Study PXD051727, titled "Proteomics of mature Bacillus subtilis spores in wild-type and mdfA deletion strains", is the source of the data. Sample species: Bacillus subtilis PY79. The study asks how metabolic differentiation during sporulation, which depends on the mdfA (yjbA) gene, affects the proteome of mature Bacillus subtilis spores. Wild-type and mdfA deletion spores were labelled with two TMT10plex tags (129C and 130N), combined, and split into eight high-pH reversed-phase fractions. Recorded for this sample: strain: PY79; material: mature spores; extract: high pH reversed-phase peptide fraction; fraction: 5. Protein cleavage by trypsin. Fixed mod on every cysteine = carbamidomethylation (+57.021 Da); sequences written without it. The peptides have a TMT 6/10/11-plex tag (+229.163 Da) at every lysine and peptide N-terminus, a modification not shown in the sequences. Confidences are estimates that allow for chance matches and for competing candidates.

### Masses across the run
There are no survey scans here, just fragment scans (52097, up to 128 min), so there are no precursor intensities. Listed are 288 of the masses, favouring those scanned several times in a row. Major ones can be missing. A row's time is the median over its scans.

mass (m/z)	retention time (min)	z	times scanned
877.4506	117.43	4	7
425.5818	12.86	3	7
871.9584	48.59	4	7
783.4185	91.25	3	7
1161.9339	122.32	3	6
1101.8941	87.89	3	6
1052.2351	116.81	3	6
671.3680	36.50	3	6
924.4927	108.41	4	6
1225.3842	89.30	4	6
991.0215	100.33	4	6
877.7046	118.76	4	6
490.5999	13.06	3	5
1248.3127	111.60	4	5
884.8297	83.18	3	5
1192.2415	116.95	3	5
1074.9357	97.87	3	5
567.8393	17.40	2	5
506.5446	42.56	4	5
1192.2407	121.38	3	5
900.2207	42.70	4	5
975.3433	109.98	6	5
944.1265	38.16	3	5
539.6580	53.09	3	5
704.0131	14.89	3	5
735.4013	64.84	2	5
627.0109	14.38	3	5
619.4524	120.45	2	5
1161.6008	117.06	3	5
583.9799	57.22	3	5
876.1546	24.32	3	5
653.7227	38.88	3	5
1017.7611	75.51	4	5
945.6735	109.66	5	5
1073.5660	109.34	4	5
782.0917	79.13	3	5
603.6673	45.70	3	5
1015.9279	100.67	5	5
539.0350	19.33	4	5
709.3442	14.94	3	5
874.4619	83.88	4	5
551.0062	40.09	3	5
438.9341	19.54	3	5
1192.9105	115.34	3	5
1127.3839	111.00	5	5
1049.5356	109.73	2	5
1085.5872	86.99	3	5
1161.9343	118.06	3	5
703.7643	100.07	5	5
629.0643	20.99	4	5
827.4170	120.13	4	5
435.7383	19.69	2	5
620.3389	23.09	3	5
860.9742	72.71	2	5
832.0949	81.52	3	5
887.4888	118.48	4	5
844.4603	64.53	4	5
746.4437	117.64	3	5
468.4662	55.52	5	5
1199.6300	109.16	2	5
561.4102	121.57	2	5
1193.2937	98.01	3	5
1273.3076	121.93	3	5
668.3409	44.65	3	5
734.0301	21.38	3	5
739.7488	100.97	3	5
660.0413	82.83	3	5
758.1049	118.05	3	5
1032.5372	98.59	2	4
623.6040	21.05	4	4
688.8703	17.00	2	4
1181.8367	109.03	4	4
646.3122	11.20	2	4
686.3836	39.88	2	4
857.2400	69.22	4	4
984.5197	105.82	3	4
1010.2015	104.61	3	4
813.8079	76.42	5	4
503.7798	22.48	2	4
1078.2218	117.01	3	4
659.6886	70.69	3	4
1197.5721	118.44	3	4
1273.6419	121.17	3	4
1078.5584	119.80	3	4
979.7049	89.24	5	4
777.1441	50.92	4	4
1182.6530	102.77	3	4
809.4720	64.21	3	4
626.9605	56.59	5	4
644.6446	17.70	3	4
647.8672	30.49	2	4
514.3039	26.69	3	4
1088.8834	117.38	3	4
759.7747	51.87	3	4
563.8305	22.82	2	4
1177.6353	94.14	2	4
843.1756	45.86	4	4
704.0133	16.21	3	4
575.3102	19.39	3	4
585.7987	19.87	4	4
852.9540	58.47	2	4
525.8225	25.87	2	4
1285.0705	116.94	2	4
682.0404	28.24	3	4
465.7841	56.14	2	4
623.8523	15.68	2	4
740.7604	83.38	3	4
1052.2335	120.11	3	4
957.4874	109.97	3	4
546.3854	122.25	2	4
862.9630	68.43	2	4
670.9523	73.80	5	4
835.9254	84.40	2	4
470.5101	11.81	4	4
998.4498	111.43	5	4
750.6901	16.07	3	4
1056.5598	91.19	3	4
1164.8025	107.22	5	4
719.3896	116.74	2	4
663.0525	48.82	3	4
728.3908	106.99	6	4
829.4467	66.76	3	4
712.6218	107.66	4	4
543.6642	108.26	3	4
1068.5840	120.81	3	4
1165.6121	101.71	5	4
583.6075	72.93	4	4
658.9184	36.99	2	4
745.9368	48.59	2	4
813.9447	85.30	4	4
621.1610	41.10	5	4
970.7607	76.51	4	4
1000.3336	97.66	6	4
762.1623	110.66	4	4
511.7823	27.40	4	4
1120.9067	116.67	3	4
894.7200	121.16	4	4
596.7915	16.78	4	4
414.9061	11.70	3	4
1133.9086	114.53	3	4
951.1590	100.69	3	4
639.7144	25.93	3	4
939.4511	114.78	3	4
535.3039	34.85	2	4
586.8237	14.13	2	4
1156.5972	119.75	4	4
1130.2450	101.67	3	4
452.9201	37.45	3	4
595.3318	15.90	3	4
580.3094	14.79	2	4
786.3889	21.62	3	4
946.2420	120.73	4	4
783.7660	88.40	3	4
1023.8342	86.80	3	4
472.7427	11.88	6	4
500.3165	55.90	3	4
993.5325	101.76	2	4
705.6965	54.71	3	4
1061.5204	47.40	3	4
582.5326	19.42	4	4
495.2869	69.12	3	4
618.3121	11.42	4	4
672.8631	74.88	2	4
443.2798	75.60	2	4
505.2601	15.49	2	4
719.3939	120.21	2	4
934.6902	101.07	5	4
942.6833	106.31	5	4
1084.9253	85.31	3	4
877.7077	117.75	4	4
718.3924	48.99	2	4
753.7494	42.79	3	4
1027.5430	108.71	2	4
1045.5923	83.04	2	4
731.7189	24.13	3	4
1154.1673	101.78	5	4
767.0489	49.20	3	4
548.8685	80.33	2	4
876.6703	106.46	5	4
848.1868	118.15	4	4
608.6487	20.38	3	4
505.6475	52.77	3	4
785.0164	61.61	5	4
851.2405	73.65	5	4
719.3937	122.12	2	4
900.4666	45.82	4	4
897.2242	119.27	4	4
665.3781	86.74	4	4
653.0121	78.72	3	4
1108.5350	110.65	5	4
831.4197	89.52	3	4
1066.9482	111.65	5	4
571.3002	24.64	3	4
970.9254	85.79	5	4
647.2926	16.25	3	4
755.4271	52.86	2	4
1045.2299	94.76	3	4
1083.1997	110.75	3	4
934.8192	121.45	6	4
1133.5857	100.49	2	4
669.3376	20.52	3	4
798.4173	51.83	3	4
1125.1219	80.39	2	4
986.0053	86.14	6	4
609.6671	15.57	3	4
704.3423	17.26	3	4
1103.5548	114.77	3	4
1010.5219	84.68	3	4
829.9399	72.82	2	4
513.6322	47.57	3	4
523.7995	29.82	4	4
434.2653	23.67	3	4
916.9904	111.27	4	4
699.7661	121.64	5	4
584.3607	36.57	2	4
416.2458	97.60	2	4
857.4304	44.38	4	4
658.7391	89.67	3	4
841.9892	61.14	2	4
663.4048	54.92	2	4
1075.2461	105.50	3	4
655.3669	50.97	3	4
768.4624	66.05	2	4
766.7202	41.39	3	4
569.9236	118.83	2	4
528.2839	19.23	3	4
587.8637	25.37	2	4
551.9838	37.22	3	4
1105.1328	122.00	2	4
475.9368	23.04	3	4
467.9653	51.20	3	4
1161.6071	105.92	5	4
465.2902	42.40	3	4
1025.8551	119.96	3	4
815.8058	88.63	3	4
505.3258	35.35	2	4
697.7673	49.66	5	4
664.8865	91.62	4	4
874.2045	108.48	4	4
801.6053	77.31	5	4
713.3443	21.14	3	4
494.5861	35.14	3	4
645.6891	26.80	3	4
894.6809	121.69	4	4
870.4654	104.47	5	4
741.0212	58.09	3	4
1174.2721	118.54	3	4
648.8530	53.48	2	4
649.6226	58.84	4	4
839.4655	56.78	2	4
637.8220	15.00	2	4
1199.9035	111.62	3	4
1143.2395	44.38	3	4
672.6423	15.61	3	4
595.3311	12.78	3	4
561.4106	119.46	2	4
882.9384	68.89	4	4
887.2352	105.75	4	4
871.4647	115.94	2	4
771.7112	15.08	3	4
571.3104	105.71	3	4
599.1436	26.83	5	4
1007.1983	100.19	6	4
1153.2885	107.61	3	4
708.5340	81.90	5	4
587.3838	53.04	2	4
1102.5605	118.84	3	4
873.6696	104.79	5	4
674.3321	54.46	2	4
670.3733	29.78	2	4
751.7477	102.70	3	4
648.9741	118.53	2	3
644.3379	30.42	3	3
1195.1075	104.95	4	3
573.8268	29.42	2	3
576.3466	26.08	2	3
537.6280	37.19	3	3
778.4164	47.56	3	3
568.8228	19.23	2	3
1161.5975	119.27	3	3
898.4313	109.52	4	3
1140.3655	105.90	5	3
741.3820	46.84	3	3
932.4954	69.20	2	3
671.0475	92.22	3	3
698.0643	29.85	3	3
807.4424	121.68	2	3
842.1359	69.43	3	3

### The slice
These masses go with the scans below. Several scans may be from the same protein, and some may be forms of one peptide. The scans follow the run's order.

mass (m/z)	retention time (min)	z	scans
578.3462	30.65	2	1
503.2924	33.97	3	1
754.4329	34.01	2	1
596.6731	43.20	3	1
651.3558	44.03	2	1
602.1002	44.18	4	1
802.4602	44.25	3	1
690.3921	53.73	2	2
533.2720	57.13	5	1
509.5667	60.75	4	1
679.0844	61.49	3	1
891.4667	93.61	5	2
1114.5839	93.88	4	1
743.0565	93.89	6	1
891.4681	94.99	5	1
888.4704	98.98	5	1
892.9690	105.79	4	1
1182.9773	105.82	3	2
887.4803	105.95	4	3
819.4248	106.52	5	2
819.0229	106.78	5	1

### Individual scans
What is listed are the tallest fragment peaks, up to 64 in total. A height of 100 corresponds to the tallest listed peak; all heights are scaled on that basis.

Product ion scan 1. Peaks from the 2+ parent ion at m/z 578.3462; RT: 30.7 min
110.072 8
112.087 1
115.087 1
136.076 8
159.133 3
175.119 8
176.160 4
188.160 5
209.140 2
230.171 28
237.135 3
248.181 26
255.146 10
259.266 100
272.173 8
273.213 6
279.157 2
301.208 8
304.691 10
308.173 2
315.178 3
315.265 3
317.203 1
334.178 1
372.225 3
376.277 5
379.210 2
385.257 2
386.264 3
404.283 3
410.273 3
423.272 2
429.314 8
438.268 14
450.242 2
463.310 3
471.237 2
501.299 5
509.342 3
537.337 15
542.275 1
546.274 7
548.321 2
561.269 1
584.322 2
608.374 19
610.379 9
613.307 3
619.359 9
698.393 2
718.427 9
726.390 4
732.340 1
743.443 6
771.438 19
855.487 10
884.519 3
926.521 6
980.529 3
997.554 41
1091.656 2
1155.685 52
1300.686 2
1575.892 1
Best match: AHVAYIPR (0.99)
Labelled peaks:
mz,ion
1155.685,parent
230.171,whole tag
771.438,b5
608.374,b4
537.337,b3
438.268,b2
855.487,y7
304.691,b4^2+
255.146,y2-17
619.359,y5
718.427,y6
272.173,y2
110.072,H immonium
301.208,b1
136.076,Y immonium
175.119,y1
273.213,a1
743.443,a5
509.342,a3
884.519,b6
410.273,a2
471.237,int HVAY
548.321,y4
385.257,y3
308.173,int HVA
112.087,R-17 immonium
334.178,int VAY

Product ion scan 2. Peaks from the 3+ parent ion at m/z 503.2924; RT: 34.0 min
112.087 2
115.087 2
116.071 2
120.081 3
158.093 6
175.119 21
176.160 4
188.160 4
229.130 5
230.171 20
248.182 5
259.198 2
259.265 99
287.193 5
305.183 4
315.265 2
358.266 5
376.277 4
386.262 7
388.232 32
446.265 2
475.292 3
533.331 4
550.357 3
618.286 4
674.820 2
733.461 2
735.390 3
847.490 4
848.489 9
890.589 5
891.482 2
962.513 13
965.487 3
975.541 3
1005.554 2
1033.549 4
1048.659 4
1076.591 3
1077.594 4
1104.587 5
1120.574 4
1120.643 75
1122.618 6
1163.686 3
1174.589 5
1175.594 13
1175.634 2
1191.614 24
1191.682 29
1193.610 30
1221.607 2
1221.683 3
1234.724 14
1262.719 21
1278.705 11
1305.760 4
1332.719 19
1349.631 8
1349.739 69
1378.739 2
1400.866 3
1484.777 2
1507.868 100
Best match: GVFKDDAAAR (0.99)
Labelled peaks:
mz,ion
1507.868,parent
1120.643,b6
388.232,y4
1191.682,b7
175.119,y1
1262.719,b8
230.171,whole tag
1234.724,a8
386.262,b2
158.093,y1-17
1122.618,y8
890.589,b4
229.130,y2-17
287.193,b1
358.266,a2
618.286,y6
533.331,b3
1163.686,a7
975.541,y7
1221.683,y9
120.081,F immonium
735.390,int FKDD
259.198,a1
112.087,R-17 immonium

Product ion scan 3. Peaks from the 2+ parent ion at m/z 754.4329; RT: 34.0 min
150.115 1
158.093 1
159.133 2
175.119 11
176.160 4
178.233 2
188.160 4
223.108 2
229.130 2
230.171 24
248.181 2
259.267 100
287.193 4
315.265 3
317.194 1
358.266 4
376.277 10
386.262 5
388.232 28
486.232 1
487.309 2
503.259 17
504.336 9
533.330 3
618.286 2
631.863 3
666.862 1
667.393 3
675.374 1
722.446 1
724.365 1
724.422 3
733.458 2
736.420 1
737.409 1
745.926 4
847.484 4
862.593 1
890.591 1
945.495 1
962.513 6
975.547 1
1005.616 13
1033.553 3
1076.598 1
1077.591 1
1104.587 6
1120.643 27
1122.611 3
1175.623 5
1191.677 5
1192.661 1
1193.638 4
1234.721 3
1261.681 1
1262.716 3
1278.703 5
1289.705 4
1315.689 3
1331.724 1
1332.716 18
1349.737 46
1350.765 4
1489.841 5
Same neutral mass as scan 2, in a different charge state and at about the same time. The peaks in common include that scan's b6, b7, b8, y1, y4, y6, y7 and y8.
Best match: GVFKDDAAAR (0.99)
Labelled peaks:
mz,ion
388.232,y4
1120.643,b6
230.171,whole tag
503.259,y5
1005.616,b5
175.119,y1
1191.677,b7
386.262,b2
358.266,a2
745.926,parent-17^2+
287.193,b1
1234.721,a8
1122.611,y8
533.330,b3
631.863,b8^2+
1262.716,b8
618.286,y6
229.130,y2-17
890.591,b4
317.194,y3
486.232,y5-17
158.093,y1-17
975.547,y7
862.593,a4

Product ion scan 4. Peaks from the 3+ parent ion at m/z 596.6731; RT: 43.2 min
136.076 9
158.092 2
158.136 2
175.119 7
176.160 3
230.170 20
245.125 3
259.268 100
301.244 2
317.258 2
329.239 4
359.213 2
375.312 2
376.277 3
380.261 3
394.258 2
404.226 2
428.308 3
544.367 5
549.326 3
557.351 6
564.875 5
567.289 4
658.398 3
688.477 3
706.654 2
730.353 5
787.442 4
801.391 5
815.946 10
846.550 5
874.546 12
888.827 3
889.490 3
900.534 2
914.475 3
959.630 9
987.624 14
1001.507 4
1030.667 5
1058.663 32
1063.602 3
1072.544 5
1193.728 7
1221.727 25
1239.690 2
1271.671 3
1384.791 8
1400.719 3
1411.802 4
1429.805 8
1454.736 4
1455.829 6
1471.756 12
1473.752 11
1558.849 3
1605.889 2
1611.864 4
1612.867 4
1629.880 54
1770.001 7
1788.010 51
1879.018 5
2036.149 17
Best match: EKASLAYYAASR (0.99)
Labelled peaks:
mz,ion
1788.010,parent
1058.663,b6
1221.727,b7
230.170,whole tag
987.624,b5
874.546,b4
959.630,a5
136.076,Y immonium
1429.805,y11
1384.791,b8
175.119,y1
1193.728,a7
1455.829,b9
801.391,y7
1072.544,y10
1030.667,a6
730.353,y6
846.550,a4
1001.507,y9
567.289,y5
1411.802,y11-18
688.477,a2
245.125,y2-17
914.475,y8
158.092,y1-17
394.258,b3^2+
359.213,b1
404.226,y4

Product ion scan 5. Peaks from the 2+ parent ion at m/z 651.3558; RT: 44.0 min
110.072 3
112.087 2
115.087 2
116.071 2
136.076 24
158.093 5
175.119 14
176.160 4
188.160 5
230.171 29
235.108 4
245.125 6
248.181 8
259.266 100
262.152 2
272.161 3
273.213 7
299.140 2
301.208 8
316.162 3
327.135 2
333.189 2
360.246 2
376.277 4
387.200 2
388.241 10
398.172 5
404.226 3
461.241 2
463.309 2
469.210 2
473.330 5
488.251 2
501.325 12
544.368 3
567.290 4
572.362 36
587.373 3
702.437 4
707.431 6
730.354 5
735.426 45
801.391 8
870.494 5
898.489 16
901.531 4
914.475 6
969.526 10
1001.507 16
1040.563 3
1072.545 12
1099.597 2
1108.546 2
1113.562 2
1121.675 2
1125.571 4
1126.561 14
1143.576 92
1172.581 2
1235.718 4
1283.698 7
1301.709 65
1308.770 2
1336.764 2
Against scan 4, the neutral mass is about 486.30 Da lighter. Shared peaks include that scan's y1, y4, y5, y6, y7, y8 and y9. Moved by the same mass: that scan's b4 to 388.241 (b2 here), b5 to 501.325 (b3 here), b6 to 572.362 (b4 here), b7 to 735.426 (b5 here), b8 to 898.489 (b6 here).
Best match: ASLAYYAASR (0.99)
Labelled peaks:
mz,ion
1301.709,parent
735.426,b5
572.362,b4
230.171,whole tag
136.076,Y immonium
1001.507,y9
898.489,b6
175.119,y1
501.325,b3
969.526,b7
388.241,b2
301.208,b1
801.391,y7
273.213,a1
707.431,a5
245.125,y2-17
914.475,y8
158.093,y1-17
473.330,a3
730.354,y6
398.172,int AYY
870.494,a6
567.290,y5
316.162,y3-17
1040.563,b8
272.161,int SLA
404.226,y4
544.368,a4
469.210,int AYYA
360.246,a2
333.189,y3
262.152,y2
387.200,y4-17
112.087,R-17 immonium

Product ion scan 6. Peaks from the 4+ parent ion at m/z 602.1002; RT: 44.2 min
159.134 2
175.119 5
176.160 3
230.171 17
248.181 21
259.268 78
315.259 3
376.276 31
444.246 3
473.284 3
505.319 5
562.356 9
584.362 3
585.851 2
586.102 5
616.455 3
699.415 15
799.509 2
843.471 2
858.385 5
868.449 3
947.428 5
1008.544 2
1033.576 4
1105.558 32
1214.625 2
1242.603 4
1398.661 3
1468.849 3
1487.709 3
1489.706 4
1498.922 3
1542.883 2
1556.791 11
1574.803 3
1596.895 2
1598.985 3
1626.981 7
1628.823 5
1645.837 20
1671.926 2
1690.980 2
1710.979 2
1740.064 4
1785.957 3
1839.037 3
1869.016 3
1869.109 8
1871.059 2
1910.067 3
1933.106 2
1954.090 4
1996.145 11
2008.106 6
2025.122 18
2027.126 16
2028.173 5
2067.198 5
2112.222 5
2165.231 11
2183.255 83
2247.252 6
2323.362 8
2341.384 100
Best match: M(+15.99)KEVNKEQIEQAVR (0.90)
Labelled peaks:
mz,ion
230.171,whole tag
1869.109,b10-64
1626.981,b8-64
175.119,y1
586.102,parent-64^4+
1740.064,b9-64
473.284,y4
1498.922,b7-64
799.509,b3-64
843.471,y7
1671.926,y12
1542.883,y11
1933.106,b10
1690.980,b8

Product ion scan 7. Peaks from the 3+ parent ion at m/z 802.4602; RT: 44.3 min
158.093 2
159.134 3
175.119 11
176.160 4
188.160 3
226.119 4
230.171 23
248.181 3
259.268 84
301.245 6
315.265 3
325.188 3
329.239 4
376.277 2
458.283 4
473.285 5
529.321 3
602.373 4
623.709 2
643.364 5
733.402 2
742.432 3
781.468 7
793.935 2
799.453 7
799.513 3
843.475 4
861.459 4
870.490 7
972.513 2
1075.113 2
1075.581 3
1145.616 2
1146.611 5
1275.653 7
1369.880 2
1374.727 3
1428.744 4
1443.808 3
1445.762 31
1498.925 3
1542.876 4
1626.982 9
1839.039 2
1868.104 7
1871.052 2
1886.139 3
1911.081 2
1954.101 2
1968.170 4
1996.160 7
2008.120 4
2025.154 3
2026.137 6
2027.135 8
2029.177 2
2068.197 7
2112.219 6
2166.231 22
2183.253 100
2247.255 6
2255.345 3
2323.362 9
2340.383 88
Same neutral mass as scan 6, at another charge and at about the same time. Recurring here: that scan's y1, y4, y7 and y11.
Best match: M(+15.99)KEVNKEQIEQAVR (0.90)
Labelled peaks:
mz,ion
230.171,whole tag
175.119,y1
1626.982,b8-64
2068.197,b12-64
473.285,y4
1542.876,y11
843.475,y7
1443.808,y10
799.513,b3-64
1498.925,b7-64
2029.177,y13
972.513,y8
1369.880,b6-64
158.093,y1-17

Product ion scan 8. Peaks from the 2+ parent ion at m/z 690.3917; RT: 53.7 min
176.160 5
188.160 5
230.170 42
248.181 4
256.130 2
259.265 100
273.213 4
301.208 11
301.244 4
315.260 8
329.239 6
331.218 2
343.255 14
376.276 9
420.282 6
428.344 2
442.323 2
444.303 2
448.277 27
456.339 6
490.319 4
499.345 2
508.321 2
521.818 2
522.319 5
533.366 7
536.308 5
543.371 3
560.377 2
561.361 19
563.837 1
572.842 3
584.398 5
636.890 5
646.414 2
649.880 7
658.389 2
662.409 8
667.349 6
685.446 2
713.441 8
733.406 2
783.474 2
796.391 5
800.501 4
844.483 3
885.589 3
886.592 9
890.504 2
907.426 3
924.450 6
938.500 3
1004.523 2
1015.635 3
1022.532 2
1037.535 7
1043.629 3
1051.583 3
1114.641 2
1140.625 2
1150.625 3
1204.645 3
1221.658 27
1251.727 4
Best match: LIQEMCK (0.99)
Labelled peaks:
mz,ion
230.170,whole tag
343.255,b1
376.276,y1
315.260,a1
713.441,b4
1037.535,y6
924.450,y5
456.339,b2
667.349,y3
536.308,y2
796.391,y4
584.398,b3
907.426,y5-17
844.483,b5
685.446,a4
428.344,a2

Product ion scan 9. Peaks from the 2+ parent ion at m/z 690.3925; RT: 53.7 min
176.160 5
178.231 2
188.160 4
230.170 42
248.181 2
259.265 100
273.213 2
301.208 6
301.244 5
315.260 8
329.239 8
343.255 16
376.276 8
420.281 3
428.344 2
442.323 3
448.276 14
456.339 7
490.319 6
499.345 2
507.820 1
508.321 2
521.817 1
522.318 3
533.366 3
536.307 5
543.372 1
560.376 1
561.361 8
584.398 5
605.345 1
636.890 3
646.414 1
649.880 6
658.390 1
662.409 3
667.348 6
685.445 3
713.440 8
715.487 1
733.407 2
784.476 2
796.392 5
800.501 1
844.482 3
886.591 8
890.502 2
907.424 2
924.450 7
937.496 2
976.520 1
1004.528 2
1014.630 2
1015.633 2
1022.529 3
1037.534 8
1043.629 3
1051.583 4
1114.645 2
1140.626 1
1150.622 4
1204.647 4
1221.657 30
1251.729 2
Same precursor as scan 8 and at about the same time. The peaks in common include that scan's b4, b5, y1, y2, y3, y4, y5 and y6.
Best match: LIQEMCK (0.99)
Labelled peaks:
mz,ion
230.170,whole tag
343.255,b1
1037.534,y6
713.440,b4
376.276,y1
315.260,a1
924.450,y5
456.339,b2
667.348,y3
796.392,y4
536.307,y2
584.398,b3
844.482,b5
685.445,a4
907.424,y5-17
428.344,a2
Probable co-eluting peptide: VIGFGADNK (2+), giving b2 442.323, y2 490.319, b3 499.345, y3 605.345, b4 646.414, y5 733.407, y7 937.496

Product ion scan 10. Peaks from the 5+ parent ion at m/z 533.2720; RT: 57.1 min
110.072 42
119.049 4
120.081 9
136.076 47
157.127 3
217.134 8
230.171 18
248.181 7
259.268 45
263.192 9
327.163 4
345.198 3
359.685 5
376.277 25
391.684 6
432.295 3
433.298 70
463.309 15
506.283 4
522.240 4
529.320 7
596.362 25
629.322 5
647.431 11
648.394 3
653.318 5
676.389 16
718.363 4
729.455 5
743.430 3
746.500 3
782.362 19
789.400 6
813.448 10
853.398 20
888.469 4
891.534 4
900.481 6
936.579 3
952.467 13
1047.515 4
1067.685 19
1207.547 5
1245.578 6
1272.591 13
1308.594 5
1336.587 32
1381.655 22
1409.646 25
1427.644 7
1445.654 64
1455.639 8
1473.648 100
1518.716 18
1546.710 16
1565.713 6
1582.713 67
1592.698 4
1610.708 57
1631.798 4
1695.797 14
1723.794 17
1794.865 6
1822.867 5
Best match: DIAFHSM(+15.99)CEHHLVPFYGK (0.99)
Labelled peaks:
mz,ion
1473.648,b10
433.298,y2
1582.713,a11
1445.654,a10
1610.708,b11
136.076,Y immonium
110.072,H immonium
1336.587,b9
1409.646,b10-64
596.362,y3
376.277,y1
853.398,b12-18^2+
230.171,whole tag
1723.794,b12
1546.710,b11-64
676.389,b4
1695.797,a12
1272.591,b9-64
813.448,b5
120.081,F immonium
1455.639,b10-18
529.320,b3
900.481,b6
1794.865,a13
1822.867,b13
1308.594,a9
1207.547,b8
1592.698,b11-18
1047.515,b7
743.430,y4
345.198,b1
648.394,a4
Probable co-eluting peptide: FEM(+15.99)EAVLASK (3+), giving y2 463.309, b2 506.283, y4 647.431, b3 653.318, y5 746.500, b4 782.362, b6 952.467

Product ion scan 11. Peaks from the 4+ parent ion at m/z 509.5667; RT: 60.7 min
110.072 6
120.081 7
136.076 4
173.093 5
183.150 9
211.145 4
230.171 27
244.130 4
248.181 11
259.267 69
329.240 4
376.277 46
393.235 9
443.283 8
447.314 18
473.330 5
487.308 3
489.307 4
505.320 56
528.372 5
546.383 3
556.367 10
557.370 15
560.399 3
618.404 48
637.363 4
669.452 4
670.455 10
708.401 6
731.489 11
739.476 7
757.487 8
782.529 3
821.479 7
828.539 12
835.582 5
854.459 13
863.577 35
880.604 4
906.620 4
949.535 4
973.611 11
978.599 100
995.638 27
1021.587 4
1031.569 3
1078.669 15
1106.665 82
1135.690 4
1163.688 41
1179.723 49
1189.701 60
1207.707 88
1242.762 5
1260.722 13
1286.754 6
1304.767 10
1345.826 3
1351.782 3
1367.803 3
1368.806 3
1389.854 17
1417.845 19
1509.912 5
Best match: YLKDQTPLLEK (0.99)
Labelled peaks:
mz,ion
978.599,b4
1207.707,b6
1106.665,b5
1189.701,b6-18
505.320,y2
1179.723,a6
618.404,y3
376.277,y1
863.577,b3
230.171,whole tag
1417.845,b8
1389.854,a8
1078.669,a5
828.539,y5
731.489,y4
1304.767,b7
393.235,b1
183.150,int PL-28
821.479,b10-18^2+
1286.754,b7-18
835.582,a3
211.145,int PL
136.076,Y immonium
487.308,y2-18

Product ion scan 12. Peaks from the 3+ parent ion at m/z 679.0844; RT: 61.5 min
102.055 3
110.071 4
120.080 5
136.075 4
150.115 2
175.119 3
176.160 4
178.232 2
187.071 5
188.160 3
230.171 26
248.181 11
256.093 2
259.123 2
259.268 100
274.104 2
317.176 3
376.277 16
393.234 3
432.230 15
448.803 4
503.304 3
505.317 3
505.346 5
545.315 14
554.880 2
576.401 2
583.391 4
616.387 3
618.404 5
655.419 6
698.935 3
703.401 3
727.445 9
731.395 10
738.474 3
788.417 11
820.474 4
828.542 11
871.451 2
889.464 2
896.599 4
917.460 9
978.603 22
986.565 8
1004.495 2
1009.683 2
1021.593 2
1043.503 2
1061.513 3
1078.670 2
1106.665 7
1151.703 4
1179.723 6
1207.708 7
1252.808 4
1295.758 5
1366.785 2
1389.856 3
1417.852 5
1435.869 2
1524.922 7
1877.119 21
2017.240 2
Same neutral mass as scan 11, at another charge. The peaks in common include scan 11's b4, b5, b6, b8, y1, y2, y3 and y5.
Best match: YLKDQTPLLEK (0.99)
Labelled peaks:
mz,ion
230.171,whole tag
978.603,b4
376.277,y1
828.542,y5
1106.665,b5
1207.708,b6
1179.723,a6
618.404,y3
1417.852,b8
136.075,Y immonium
505.317,y2
1389.856,a8
102.055,E immonium
393.234,b1
1078.670,a5
Probable co-eluting peptide: SDIWGESGEAGSGSGVIYKK (4+), giving b2 432.230, b3 545.315, b4 731.395, b5 788.417, y3 896.599, b6 917.460, b7 1004.495, y4 1009.683, b8 1061.513, y7 1252.808, y11 1524.922

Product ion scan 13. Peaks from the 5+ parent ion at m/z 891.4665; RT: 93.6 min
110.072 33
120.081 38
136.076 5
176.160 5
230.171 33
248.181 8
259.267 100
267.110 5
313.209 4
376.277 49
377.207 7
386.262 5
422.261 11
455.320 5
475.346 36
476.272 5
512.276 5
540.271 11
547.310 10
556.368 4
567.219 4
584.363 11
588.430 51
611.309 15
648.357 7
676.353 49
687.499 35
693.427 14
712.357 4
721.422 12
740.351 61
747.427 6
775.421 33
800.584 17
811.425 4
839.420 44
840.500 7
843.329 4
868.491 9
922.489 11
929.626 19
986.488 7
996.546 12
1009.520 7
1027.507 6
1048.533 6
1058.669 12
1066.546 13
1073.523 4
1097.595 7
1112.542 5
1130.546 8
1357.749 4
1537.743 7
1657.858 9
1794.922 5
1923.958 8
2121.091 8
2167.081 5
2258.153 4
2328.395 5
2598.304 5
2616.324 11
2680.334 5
Best match: M(+15.99)YAEVFSGLNEDPKEHFQTIFGENHEELVLVK (0.90)
Labelled peaks:
mz,ion
740.351,b4
588.430,y3
376.277,y1
676.353,b4-64
839.420,b5
120.081,F immonium
475.346,y2
687.499,y4
775.421,b5-64
230.171,whole tag
110.072,H immonium
929.626,y6
800.584,y5
611.309,b3
1066.546,b8-64
721.422,int PKEH
996.546,int PKEHFQ
1058.669,y7
922.489,b6-64
584.363,int PKE
540.271,b2
547.310,b3-64
868.491,int PKEHF
1130.546,b8
2121.091,b15-64
986.488,b6
1537.743,b12-64
1009.520,b7-64
377.207,b1
136.076,Y immonium
476.272,b2-64
267.110,int EH
2167.081,b15-18
1112.542,b8-18
455.320,int PK
2680.334,b19-18
512.276,a2
1073.523,b7
712.357,a4
2258.153,b16-64
811.425,a5

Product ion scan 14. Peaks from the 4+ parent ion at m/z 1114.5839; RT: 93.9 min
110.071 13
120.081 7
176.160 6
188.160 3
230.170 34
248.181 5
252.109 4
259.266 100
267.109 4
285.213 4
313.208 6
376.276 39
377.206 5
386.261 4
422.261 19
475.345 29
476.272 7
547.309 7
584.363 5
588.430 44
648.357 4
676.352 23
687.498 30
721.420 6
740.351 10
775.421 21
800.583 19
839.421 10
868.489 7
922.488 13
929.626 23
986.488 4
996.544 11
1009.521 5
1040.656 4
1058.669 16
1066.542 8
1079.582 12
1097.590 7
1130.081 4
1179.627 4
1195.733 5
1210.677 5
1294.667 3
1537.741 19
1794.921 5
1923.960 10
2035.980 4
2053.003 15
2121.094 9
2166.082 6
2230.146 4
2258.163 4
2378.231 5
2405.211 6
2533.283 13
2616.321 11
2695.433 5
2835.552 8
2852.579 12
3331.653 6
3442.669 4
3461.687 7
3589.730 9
Best match: M(+15.99)YAEVFSGLNEDPKEHFQTIFGENHEELVLVK isolated at M+2 (0.80)
Labelled peaks:
mz,ion
588.430,y3
376.276,y1
230.170,whole tag
687.498,y4
475.345,y2
676.352,b4-64
929.626,y6
775.421,b5-64
800.583,y5
1537.741,b12-64
1058.669,y7
110.071,H immonium
922.488,b6-64
2533.283,b18-64
2852.579,y20
996.544,int PKEHFQ
839.421,b5
740.351,b4
2121.094,b15-64
3589.730,b27-64
1066.542,b8-64
2835.552,y20-17
547.309,b3-64
476.272,b2-64
120.081,F immonium
868.489,int PKEHF
2405.211,b17-64
721.420,int PKEH
3331.653,b25-64
1195.733,y8
584.363,int PKE
377.206,b1
1009.521,b7-64
2258.163,b16-64
986.488,b6
1179.627,b9-64
1040.656,y7-18

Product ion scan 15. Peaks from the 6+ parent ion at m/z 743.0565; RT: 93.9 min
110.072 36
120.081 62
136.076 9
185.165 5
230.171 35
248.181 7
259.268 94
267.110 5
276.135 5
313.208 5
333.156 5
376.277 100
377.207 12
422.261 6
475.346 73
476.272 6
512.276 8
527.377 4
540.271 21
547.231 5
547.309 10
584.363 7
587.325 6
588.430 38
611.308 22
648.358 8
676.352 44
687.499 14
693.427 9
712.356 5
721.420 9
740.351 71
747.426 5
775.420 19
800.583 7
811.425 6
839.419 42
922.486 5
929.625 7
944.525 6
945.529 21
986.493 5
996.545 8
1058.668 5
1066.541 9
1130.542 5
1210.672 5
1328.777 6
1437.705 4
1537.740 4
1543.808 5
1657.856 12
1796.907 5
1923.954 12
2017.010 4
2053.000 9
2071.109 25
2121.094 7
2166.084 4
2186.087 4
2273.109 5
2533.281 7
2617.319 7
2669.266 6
The same neutral mass as scan 13, in a different charge state and at about the same time. The peaks in common include that scan's b8, y1, y2, y3, y4, y5, y6 and y7.
Best match: M(+15.99)YAEVFSGLNEDPKEHFQTIFGENHEELVLVK (0.90)
Labelled peaks:
mz,ion
376.277,y1
475.346,y2
740.351,b4
120.081,F immonium
676.352,b4-64
839.419,b5
588.430,y3
110.072,H immonium
230.171,whole tag
611.308,b3
540.271,b2
775.420,b5-64
687.499,y4
377.207,b1
547.309,b3-64
721.420,int PKEH
136.076,Y immonium
1066.541,b8-64
512.276,a2
996.545,int PKEHFQ
584.363,int PKE
929.625,y6
800.583,y5
2121.094,b15-64
2533.281,b18-64
476.272,b2-64
811.425,a5
1130.542,b8
922.486,b6-64
276.135,int FQ
986.493,b6
1058.668,y7
712.356,a4
267.110,int EH
1537.740,b12-64

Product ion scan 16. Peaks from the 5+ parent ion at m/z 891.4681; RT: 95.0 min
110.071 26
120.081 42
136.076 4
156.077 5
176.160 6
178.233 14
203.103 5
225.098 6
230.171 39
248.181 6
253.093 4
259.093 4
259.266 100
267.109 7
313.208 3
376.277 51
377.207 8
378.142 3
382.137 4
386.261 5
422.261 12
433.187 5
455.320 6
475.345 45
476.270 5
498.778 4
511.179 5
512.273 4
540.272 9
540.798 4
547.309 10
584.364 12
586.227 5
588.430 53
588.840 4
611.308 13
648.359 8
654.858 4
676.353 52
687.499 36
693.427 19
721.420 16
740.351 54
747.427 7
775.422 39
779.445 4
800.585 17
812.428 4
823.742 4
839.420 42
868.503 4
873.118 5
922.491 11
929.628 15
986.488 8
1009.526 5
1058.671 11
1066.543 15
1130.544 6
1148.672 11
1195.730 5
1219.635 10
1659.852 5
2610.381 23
The same precursor as scan 13. Shared peaks include scan 13's b8, y1, y2, y3, y4, y5, y6 and y7.
Best match: M(+15.99)YAEVFSGLNEDPKEHFQTIFGENHEELVLVK (0.99)
Labelled peaks:
mz,ion
740.351,b4
588.430,y3
676.353,b4-64
376.277,y1
475.345,y2
839.420,b5
120.081,F immonium
775.422,b5-64
230.171,whole tag
687.499,y4
110.071,H immonium
800.585,y5
721.420,int PKEH
929.628,y6
1066.543,b8-64
611.308,b3
584.364,int PKE
1058.671,y7
922.491,b6-64
547.309,b3-64
540.272,b2
986.488,b6
377.207,b1
267.109,int EH
1130.544,b8
455.320,int PK
476.270,b2-64
1009.526,b7-64
1195.730,y8
136.076,Y immonium
512.273,a2
259.093,int EE
823.742,b17^3+

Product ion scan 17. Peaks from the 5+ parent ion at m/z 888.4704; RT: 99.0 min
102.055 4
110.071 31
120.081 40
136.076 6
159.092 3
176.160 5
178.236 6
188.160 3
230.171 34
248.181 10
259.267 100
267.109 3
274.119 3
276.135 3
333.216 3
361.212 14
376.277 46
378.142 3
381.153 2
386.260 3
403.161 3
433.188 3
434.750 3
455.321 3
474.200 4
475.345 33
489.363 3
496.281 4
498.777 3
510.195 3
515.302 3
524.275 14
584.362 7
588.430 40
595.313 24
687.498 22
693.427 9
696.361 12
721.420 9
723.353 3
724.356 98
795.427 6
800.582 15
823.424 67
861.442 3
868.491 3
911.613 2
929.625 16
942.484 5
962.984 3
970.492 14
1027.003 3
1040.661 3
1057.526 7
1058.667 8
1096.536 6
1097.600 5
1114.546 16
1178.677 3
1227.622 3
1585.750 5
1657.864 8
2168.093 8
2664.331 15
Best match: MYAEVFSGLNEDPKEHFQTIFGENHEELVLVK isolated at M+1 (0.95)
Labelled peaks:
mz,ion
724.356,b4
823.424,b5
376.277,y1
588.430,y3
120.081,F immonium
230.171,whole tag
475.345,y2
110.071,H immonium
595.313,b3
687.498,y4
929.625,y6
1114.546,b8
2664.331,b19-18
800.582,y5
361.212,b1
970.492,b6
524.275,b2
696.361,a4
721.420,int PKEH
1058.667,y7
584.362,int PKE
1057.526,b7
795.427,a5
136.076,Y immonium
1096.536,b8-18
1585.750,b12
102.055,E immonium
496.281,a2
267.109,int EH
868.491,int PKEHF
1040.661,y7-18
455.321,int PK
510.195,int ENHE
333.216,a1
1227.622,b9
276.135,int FQ
911.613,y6-18
381.153,int ENH

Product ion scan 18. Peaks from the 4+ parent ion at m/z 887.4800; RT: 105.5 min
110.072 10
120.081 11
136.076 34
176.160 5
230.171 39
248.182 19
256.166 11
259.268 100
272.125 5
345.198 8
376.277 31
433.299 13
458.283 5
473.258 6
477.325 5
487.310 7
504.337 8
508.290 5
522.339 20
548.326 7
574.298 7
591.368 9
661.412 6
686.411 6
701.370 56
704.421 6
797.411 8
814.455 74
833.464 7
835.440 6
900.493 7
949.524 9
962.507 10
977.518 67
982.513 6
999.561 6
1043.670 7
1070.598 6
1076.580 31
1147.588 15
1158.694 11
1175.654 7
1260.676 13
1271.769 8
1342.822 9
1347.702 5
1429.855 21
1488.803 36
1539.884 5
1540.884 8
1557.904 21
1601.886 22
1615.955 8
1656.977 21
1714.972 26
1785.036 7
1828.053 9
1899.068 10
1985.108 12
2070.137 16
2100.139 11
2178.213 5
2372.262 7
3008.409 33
Best match: DQLDLYVVGDVDSNQVQSAIDKYFK (0.99)
Labelled peaks:
mz,ion
814.455,b5
977.518,b6
701.370,b4
230.171,whole tag
136.076,Y immonium
376.277,y1
1076.580,b7
1656.977,y10
1557.904,y9
1429.855,y8
522.339,y4^2+
256.166,int VVG
120.081,F immonium
1158.694,y5
1899.068,y12
1342.822,y7
949.524,y21^3+
1540.884,y9-17
345.198,b1
1785.036,y11
1043.670,y4
2372.262,y17
1175.654,b8
686.411,y3
473.258,b2
272.125,int VGD
1347.702,b10

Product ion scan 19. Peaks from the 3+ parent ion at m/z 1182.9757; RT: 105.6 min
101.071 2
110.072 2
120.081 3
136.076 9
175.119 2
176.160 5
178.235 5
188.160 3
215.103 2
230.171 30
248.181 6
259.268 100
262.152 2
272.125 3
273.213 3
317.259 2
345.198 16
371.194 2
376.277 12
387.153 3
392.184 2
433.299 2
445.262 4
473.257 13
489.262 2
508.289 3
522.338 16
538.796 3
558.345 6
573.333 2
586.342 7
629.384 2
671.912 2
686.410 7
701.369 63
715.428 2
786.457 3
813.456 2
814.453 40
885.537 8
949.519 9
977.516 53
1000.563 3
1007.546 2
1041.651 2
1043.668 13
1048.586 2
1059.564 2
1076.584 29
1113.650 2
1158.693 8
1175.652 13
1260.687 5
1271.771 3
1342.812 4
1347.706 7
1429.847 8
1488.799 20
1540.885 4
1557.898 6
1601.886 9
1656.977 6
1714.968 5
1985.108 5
Same neutral mass as scan 18, at another charge and at about the same time. Recurring here: scan 18's y3, y4, y4^2+, y5, y7, y8, y9 and y10.
Best match: DQLDLYVVGDVDSNQVQSAIDKYFK (0.90)
Labelled peaks:
mz,ion
701.369,b4
977.516,b6
814.453,b5
230.171,whole tag
1076.584,b7
522.338,y4^2+
345.198,b1
473.257,b2
1043.668,y4
1175.652,b8
376.277,y1
949.519,a6
136.076,Y immonium
1158.693,y5
1429.847,y8
586.342,b3
1347.706,b10
686.410,y3
1557.898,y9
1656.977,y10
558.345,a3
445.262,a2
1342.812,y7
1540.885,y9-17
1271.771,y6
786.457,a5
120.081,F immonium
387.153,int GDVD
272.125,int VGD
1048.586,a7
371.194,int VVGD
715.428,y8^2+
671.912,y7^2+
101.071,Q immonium
215.103,int DV
392.184,int DLY
1059.564,b7-17

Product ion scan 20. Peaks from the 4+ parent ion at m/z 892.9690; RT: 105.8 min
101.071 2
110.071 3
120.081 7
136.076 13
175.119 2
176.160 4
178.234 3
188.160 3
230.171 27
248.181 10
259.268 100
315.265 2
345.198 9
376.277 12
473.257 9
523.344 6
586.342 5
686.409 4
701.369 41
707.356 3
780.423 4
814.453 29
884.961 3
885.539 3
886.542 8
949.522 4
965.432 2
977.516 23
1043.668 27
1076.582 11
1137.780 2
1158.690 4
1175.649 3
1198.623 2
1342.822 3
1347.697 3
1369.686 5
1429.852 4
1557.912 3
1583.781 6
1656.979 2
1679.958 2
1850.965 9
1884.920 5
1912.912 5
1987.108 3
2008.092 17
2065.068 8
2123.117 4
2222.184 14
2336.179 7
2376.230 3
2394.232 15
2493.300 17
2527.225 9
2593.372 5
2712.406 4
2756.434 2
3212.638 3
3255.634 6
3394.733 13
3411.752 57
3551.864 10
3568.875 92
Compared with scan 19, this peptide measures about 21.94 Da heavier. The peaks in common include scan 19's y1, y3, y4, y5, y7, y8, y9 and y10.
Best match: DQLDLYVVGDVDSNQVQSAIDKYFK plus a sodium ion in place of a proton (+21.982 Da), site not determined (0.90)
Labelled peaks:
mz,ion
3568.875,parent
701.369,b4
814.453,b5
230.171,whole tag
1043.668,y4
977.516,b6
2493.300,y18
2394.232,y17
2222.184,y15
136.076,Y immonium
376.277,y1
1076.582,b7
345.198,b1
473.257,b2
120.081,F immonium
1583.781,b12
523.344,y2
1884.920,a15
586.342,b3
1912.912,b15
2123.117,y14
1158.690,y5
686.409,y3
949.522,a6
1429.852,y8
1347.697,b10
1175.649,b8
1557.912,y9
1342.822,y7
2376.230,y17-18
101.071,Q immonium
1656.979,y10

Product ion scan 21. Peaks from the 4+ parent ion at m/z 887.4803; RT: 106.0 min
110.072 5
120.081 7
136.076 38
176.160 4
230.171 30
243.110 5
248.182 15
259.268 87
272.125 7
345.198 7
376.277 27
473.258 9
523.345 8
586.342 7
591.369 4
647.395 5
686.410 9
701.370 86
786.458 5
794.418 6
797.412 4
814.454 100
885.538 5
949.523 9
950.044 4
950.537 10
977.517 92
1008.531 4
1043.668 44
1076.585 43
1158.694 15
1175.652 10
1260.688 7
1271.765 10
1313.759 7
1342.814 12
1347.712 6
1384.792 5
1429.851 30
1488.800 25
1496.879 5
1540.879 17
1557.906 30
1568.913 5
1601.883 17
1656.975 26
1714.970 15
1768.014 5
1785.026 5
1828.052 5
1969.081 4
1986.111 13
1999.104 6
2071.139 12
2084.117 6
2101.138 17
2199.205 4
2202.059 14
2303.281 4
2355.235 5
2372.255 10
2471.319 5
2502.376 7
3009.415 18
The same precursor as scan 18 and at about the same time. The peaks in common include scan 18's y5, y7, y8, y9, y10, y11, y17 and y21^3+.
Best match: DQLDLYVVGDVDSNQVQSAIDKYFK (0.99)
Labelled peaks:
mz,ion
814.454,b5
977.517,b6
701.370,b4
1043.668,y4
1076.585,b7
136.076,Y immonium
1429.851,y8
230.171,whole tag
1557.906,y9
376.277,y1
1656.975,y10
1540.879,y9-17
2101.138,y14
1158.694,y5
1986.111,y13
1342.814,y7
2372.255,y17
1175.652,b8
473.258,b2
949.523,y21^3+
686.410,y3
523.345,y2
345.198,b1
120.081,F immonium
272.125,int VGD
586.342,b3
1347.712,b10
2084.117,y14-17
1768.014,y11-17
1785.026,y11
2355.235,y17-17
786.458,a5
2471.319,y18
243.110,int NQ
950.044,y12^2+
1969.081,y13-17

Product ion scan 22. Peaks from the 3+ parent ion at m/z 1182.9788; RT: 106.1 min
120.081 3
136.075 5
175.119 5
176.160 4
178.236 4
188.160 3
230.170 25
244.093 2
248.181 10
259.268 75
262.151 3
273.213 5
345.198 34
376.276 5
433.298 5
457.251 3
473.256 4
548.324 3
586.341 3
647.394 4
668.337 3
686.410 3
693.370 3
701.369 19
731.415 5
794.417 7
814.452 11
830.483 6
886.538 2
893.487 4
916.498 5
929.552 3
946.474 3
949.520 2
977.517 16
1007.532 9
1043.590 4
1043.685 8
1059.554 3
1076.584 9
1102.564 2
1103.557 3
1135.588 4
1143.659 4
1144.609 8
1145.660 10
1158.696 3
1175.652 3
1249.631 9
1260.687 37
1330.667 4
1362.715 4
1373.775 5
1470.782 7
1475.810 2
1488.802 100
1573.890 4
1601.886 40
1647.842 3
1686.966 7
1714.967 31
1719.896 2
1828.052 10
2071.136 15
The same precursor as scan 19. Recurring here: scan 19's b4, b5, b6, b7, b8, y1, y3 and y5.
Best match: DQLDLYVVGDVDSNQVQSAIDKYFK (0.90)
Labelled peaks:
mz,ion
345.198,b1
230.170,whole tag
701.369,b4
977.517,b6
814.452,b5
1076.584,b7
376.276,y1
136.075,Y immonium
1330.667,b10-17
473.256,b2
1059.554,b7-17
120.081,F immonium
1158.696,y5
1175.652,b8
586.341,b3
686.410,y3
949.520,a6

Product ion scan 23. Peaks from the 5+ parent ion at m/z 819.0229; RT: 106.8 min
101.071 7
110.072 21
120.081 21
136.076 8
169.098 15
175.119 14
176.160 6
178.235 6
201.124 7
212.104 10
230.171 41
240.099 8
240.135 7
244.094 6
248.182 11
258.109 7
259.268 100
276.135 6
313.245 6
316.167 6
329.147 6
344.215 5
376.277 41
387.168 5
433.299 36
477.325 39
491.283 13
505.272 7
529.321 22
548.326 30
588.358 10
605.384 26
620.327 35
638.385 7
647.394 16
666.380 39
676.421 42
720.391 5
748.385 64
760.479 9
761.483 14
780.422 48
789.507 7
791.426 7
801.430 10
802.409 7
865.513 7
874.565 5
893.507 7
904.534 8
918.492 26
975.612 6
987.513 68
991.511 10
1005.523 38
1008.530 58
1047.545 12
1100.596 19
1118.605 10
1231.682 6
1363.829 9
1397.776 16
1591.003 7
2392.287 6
Best match: NFEQAVSIIAEQFQAM(+15.99)KNGDFSEQDIAQTK (0.90)
Labelled peaks:
mz,ion
987.513,b7-18
748.385,b4
676.421,y4
376.277,y1
230.171,whole tag
477.325,y2
1005.523,b7
620.327,b3
605.384,y3
918.492,b6
120.081,F immonium
1100.596,b8-18
491.283,b2
1118.605,b8
588.358,y3-17
240.099,int EQ-18
904.534,y6
201.124,int SI
101.071,Q immonium
258.109,int EQ
789.507,y5
276.135,int QF
329.147,int EQA
2392.287,b17-18
244.094,int QD
1231.682,b9
720.391,a4
344.215,b1

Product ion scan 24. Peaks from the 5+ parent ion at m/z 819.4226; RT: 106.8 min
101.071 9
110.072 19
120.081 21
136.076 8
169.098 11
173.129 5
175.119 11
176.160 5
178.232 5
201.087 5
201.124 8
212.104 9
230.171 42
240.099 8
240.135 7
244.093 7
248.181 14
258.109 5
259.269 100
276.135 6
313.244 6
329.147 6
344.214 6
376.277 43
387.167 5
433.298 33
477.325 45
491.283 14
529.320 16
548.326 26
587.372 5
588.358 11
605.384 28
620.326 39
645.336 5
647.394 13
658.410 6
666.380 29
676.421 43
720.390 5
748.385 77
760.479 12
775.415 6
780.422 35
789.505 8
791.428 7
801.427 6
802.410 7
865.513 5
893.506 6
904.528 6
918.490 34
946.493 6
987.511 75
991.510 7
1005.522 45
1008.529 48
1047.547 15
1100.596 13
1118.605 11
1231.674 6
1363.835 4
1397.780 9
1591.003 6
Best match: NFEQAVSIIAEQFQAM(+15.99)KN(+0.98)GDFSEQDIAQTK isolated at M+1 (0.80)
Labelled peaks:
mz,ion
748.385,b4
987.511,b7-18
477.325,y2
1005.522,b7
676.421,y4
376.277,y1
230.171,whole tag
620.326,b3
918.490,b6
605.384,y3
120.081,F immonium
491.283,b2
1100.596,b8-18
1118.605,b8
588.358,y3-17
101.071,Q immonium
201.124,int SI
240.099,int EQ-18
789.505,y5
244.093,int QD
904.528,y6
329.147,int EQA
276.135,int QF
658.410,y4-18
344.214,b1
258.109,int EQ
587.372,y3-18
173.129,int SI-28
720.390,a4
201.087,int AE

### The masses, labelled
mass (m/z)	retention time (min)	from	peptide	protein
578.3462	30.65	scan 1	AHVAYIPR	folE
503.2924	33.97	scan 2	GVFKDDAAAR	folE
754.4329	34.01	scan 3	GVFKDDAAAR	folE
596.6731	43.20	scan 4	EKASLAYYAASR	ymfF
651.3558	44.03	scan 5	ASLAYYAASR	ymfF
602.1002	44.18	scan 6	M(+15.99)KEVNKEQIEQAVR	folE
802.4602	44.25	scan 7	M(+15.99)KEVNKEQIEQAVR	folE
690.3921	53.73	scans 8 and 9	LIQEMCK	ymfF
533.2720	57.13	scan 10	DIAFHSM(+15.99)CEHHLVPFYGK	folE
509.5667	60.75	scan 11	YLKDQTPLLEK	ymfF
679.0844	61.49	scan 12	YLKDQTPLLEK	ymfF
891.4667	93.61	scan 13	M(+15.99)YAEVFSGLNEDPKEHFQTIFGENHEELVLVK	folE
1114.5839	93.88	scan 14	M(+15.99)YAEVFSGLNEDPKEHFQTIFGENHEELVLVK isolated at M+2 (uncertain)	folE, if the peptide is right
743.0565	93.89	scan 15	M(+15.99)YAEVFSGLNEDPKEHFQTIFGENHEELVLVK	folE
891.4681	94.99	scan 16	M(+15.99)YAEVFSGLNEDPKEHFQTIFGENHEELVLVK	folE
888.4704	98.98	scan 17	MYAEVFSGLNEDPKEHFQTIFGENHEELVLVK isolated at M+1	folE
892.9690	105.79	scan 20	DQLDLYVVGDVDSNQVQSAIDKYFK plus a sodium ion in place of a proton (+21.982 Da), site not determined	ymfF
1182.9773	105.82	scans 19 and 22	DQLDLYVVGDVDSNQVQSAIDKYFK	ymfF
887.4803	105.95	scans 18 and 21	DQLDLYVVGDVDSNQVQSAIDKYFK	ymfF
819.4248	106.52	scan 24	NFEQAVSIIAEQFQAM(+15.99)KN(+0.98)GDFSEQDIAQTK isolated at M+1 (uncertain)	ymfF, if the peptide is right
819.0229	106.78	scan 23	NFEQAVSIIAEQFQAM(+15.99)KNGDFSEQDIAQTK	ymfF

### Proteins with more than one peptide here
- Scans 1, 2, 3, 6, 7, 10, 13, 15, 16 and 17: 5 peptides of GTP cyclohydrolase 1 (folE, P19465). These scans cover residues 1-14, 39-96 and 170-179 of its 190 residues. Scan 14 may belong here too.
- Scans 4, 5, 8, 9, 11, 12, 18, 19, 20, 21, 22 and 23: 6 peptides of Probable inactive metalloprotease YmfF (ymfF, O31764). These scans cover residues 101-111, 161-167, 201-225, 298-309 and 327-356 of its 426 residues. Scan 24 may belong here too.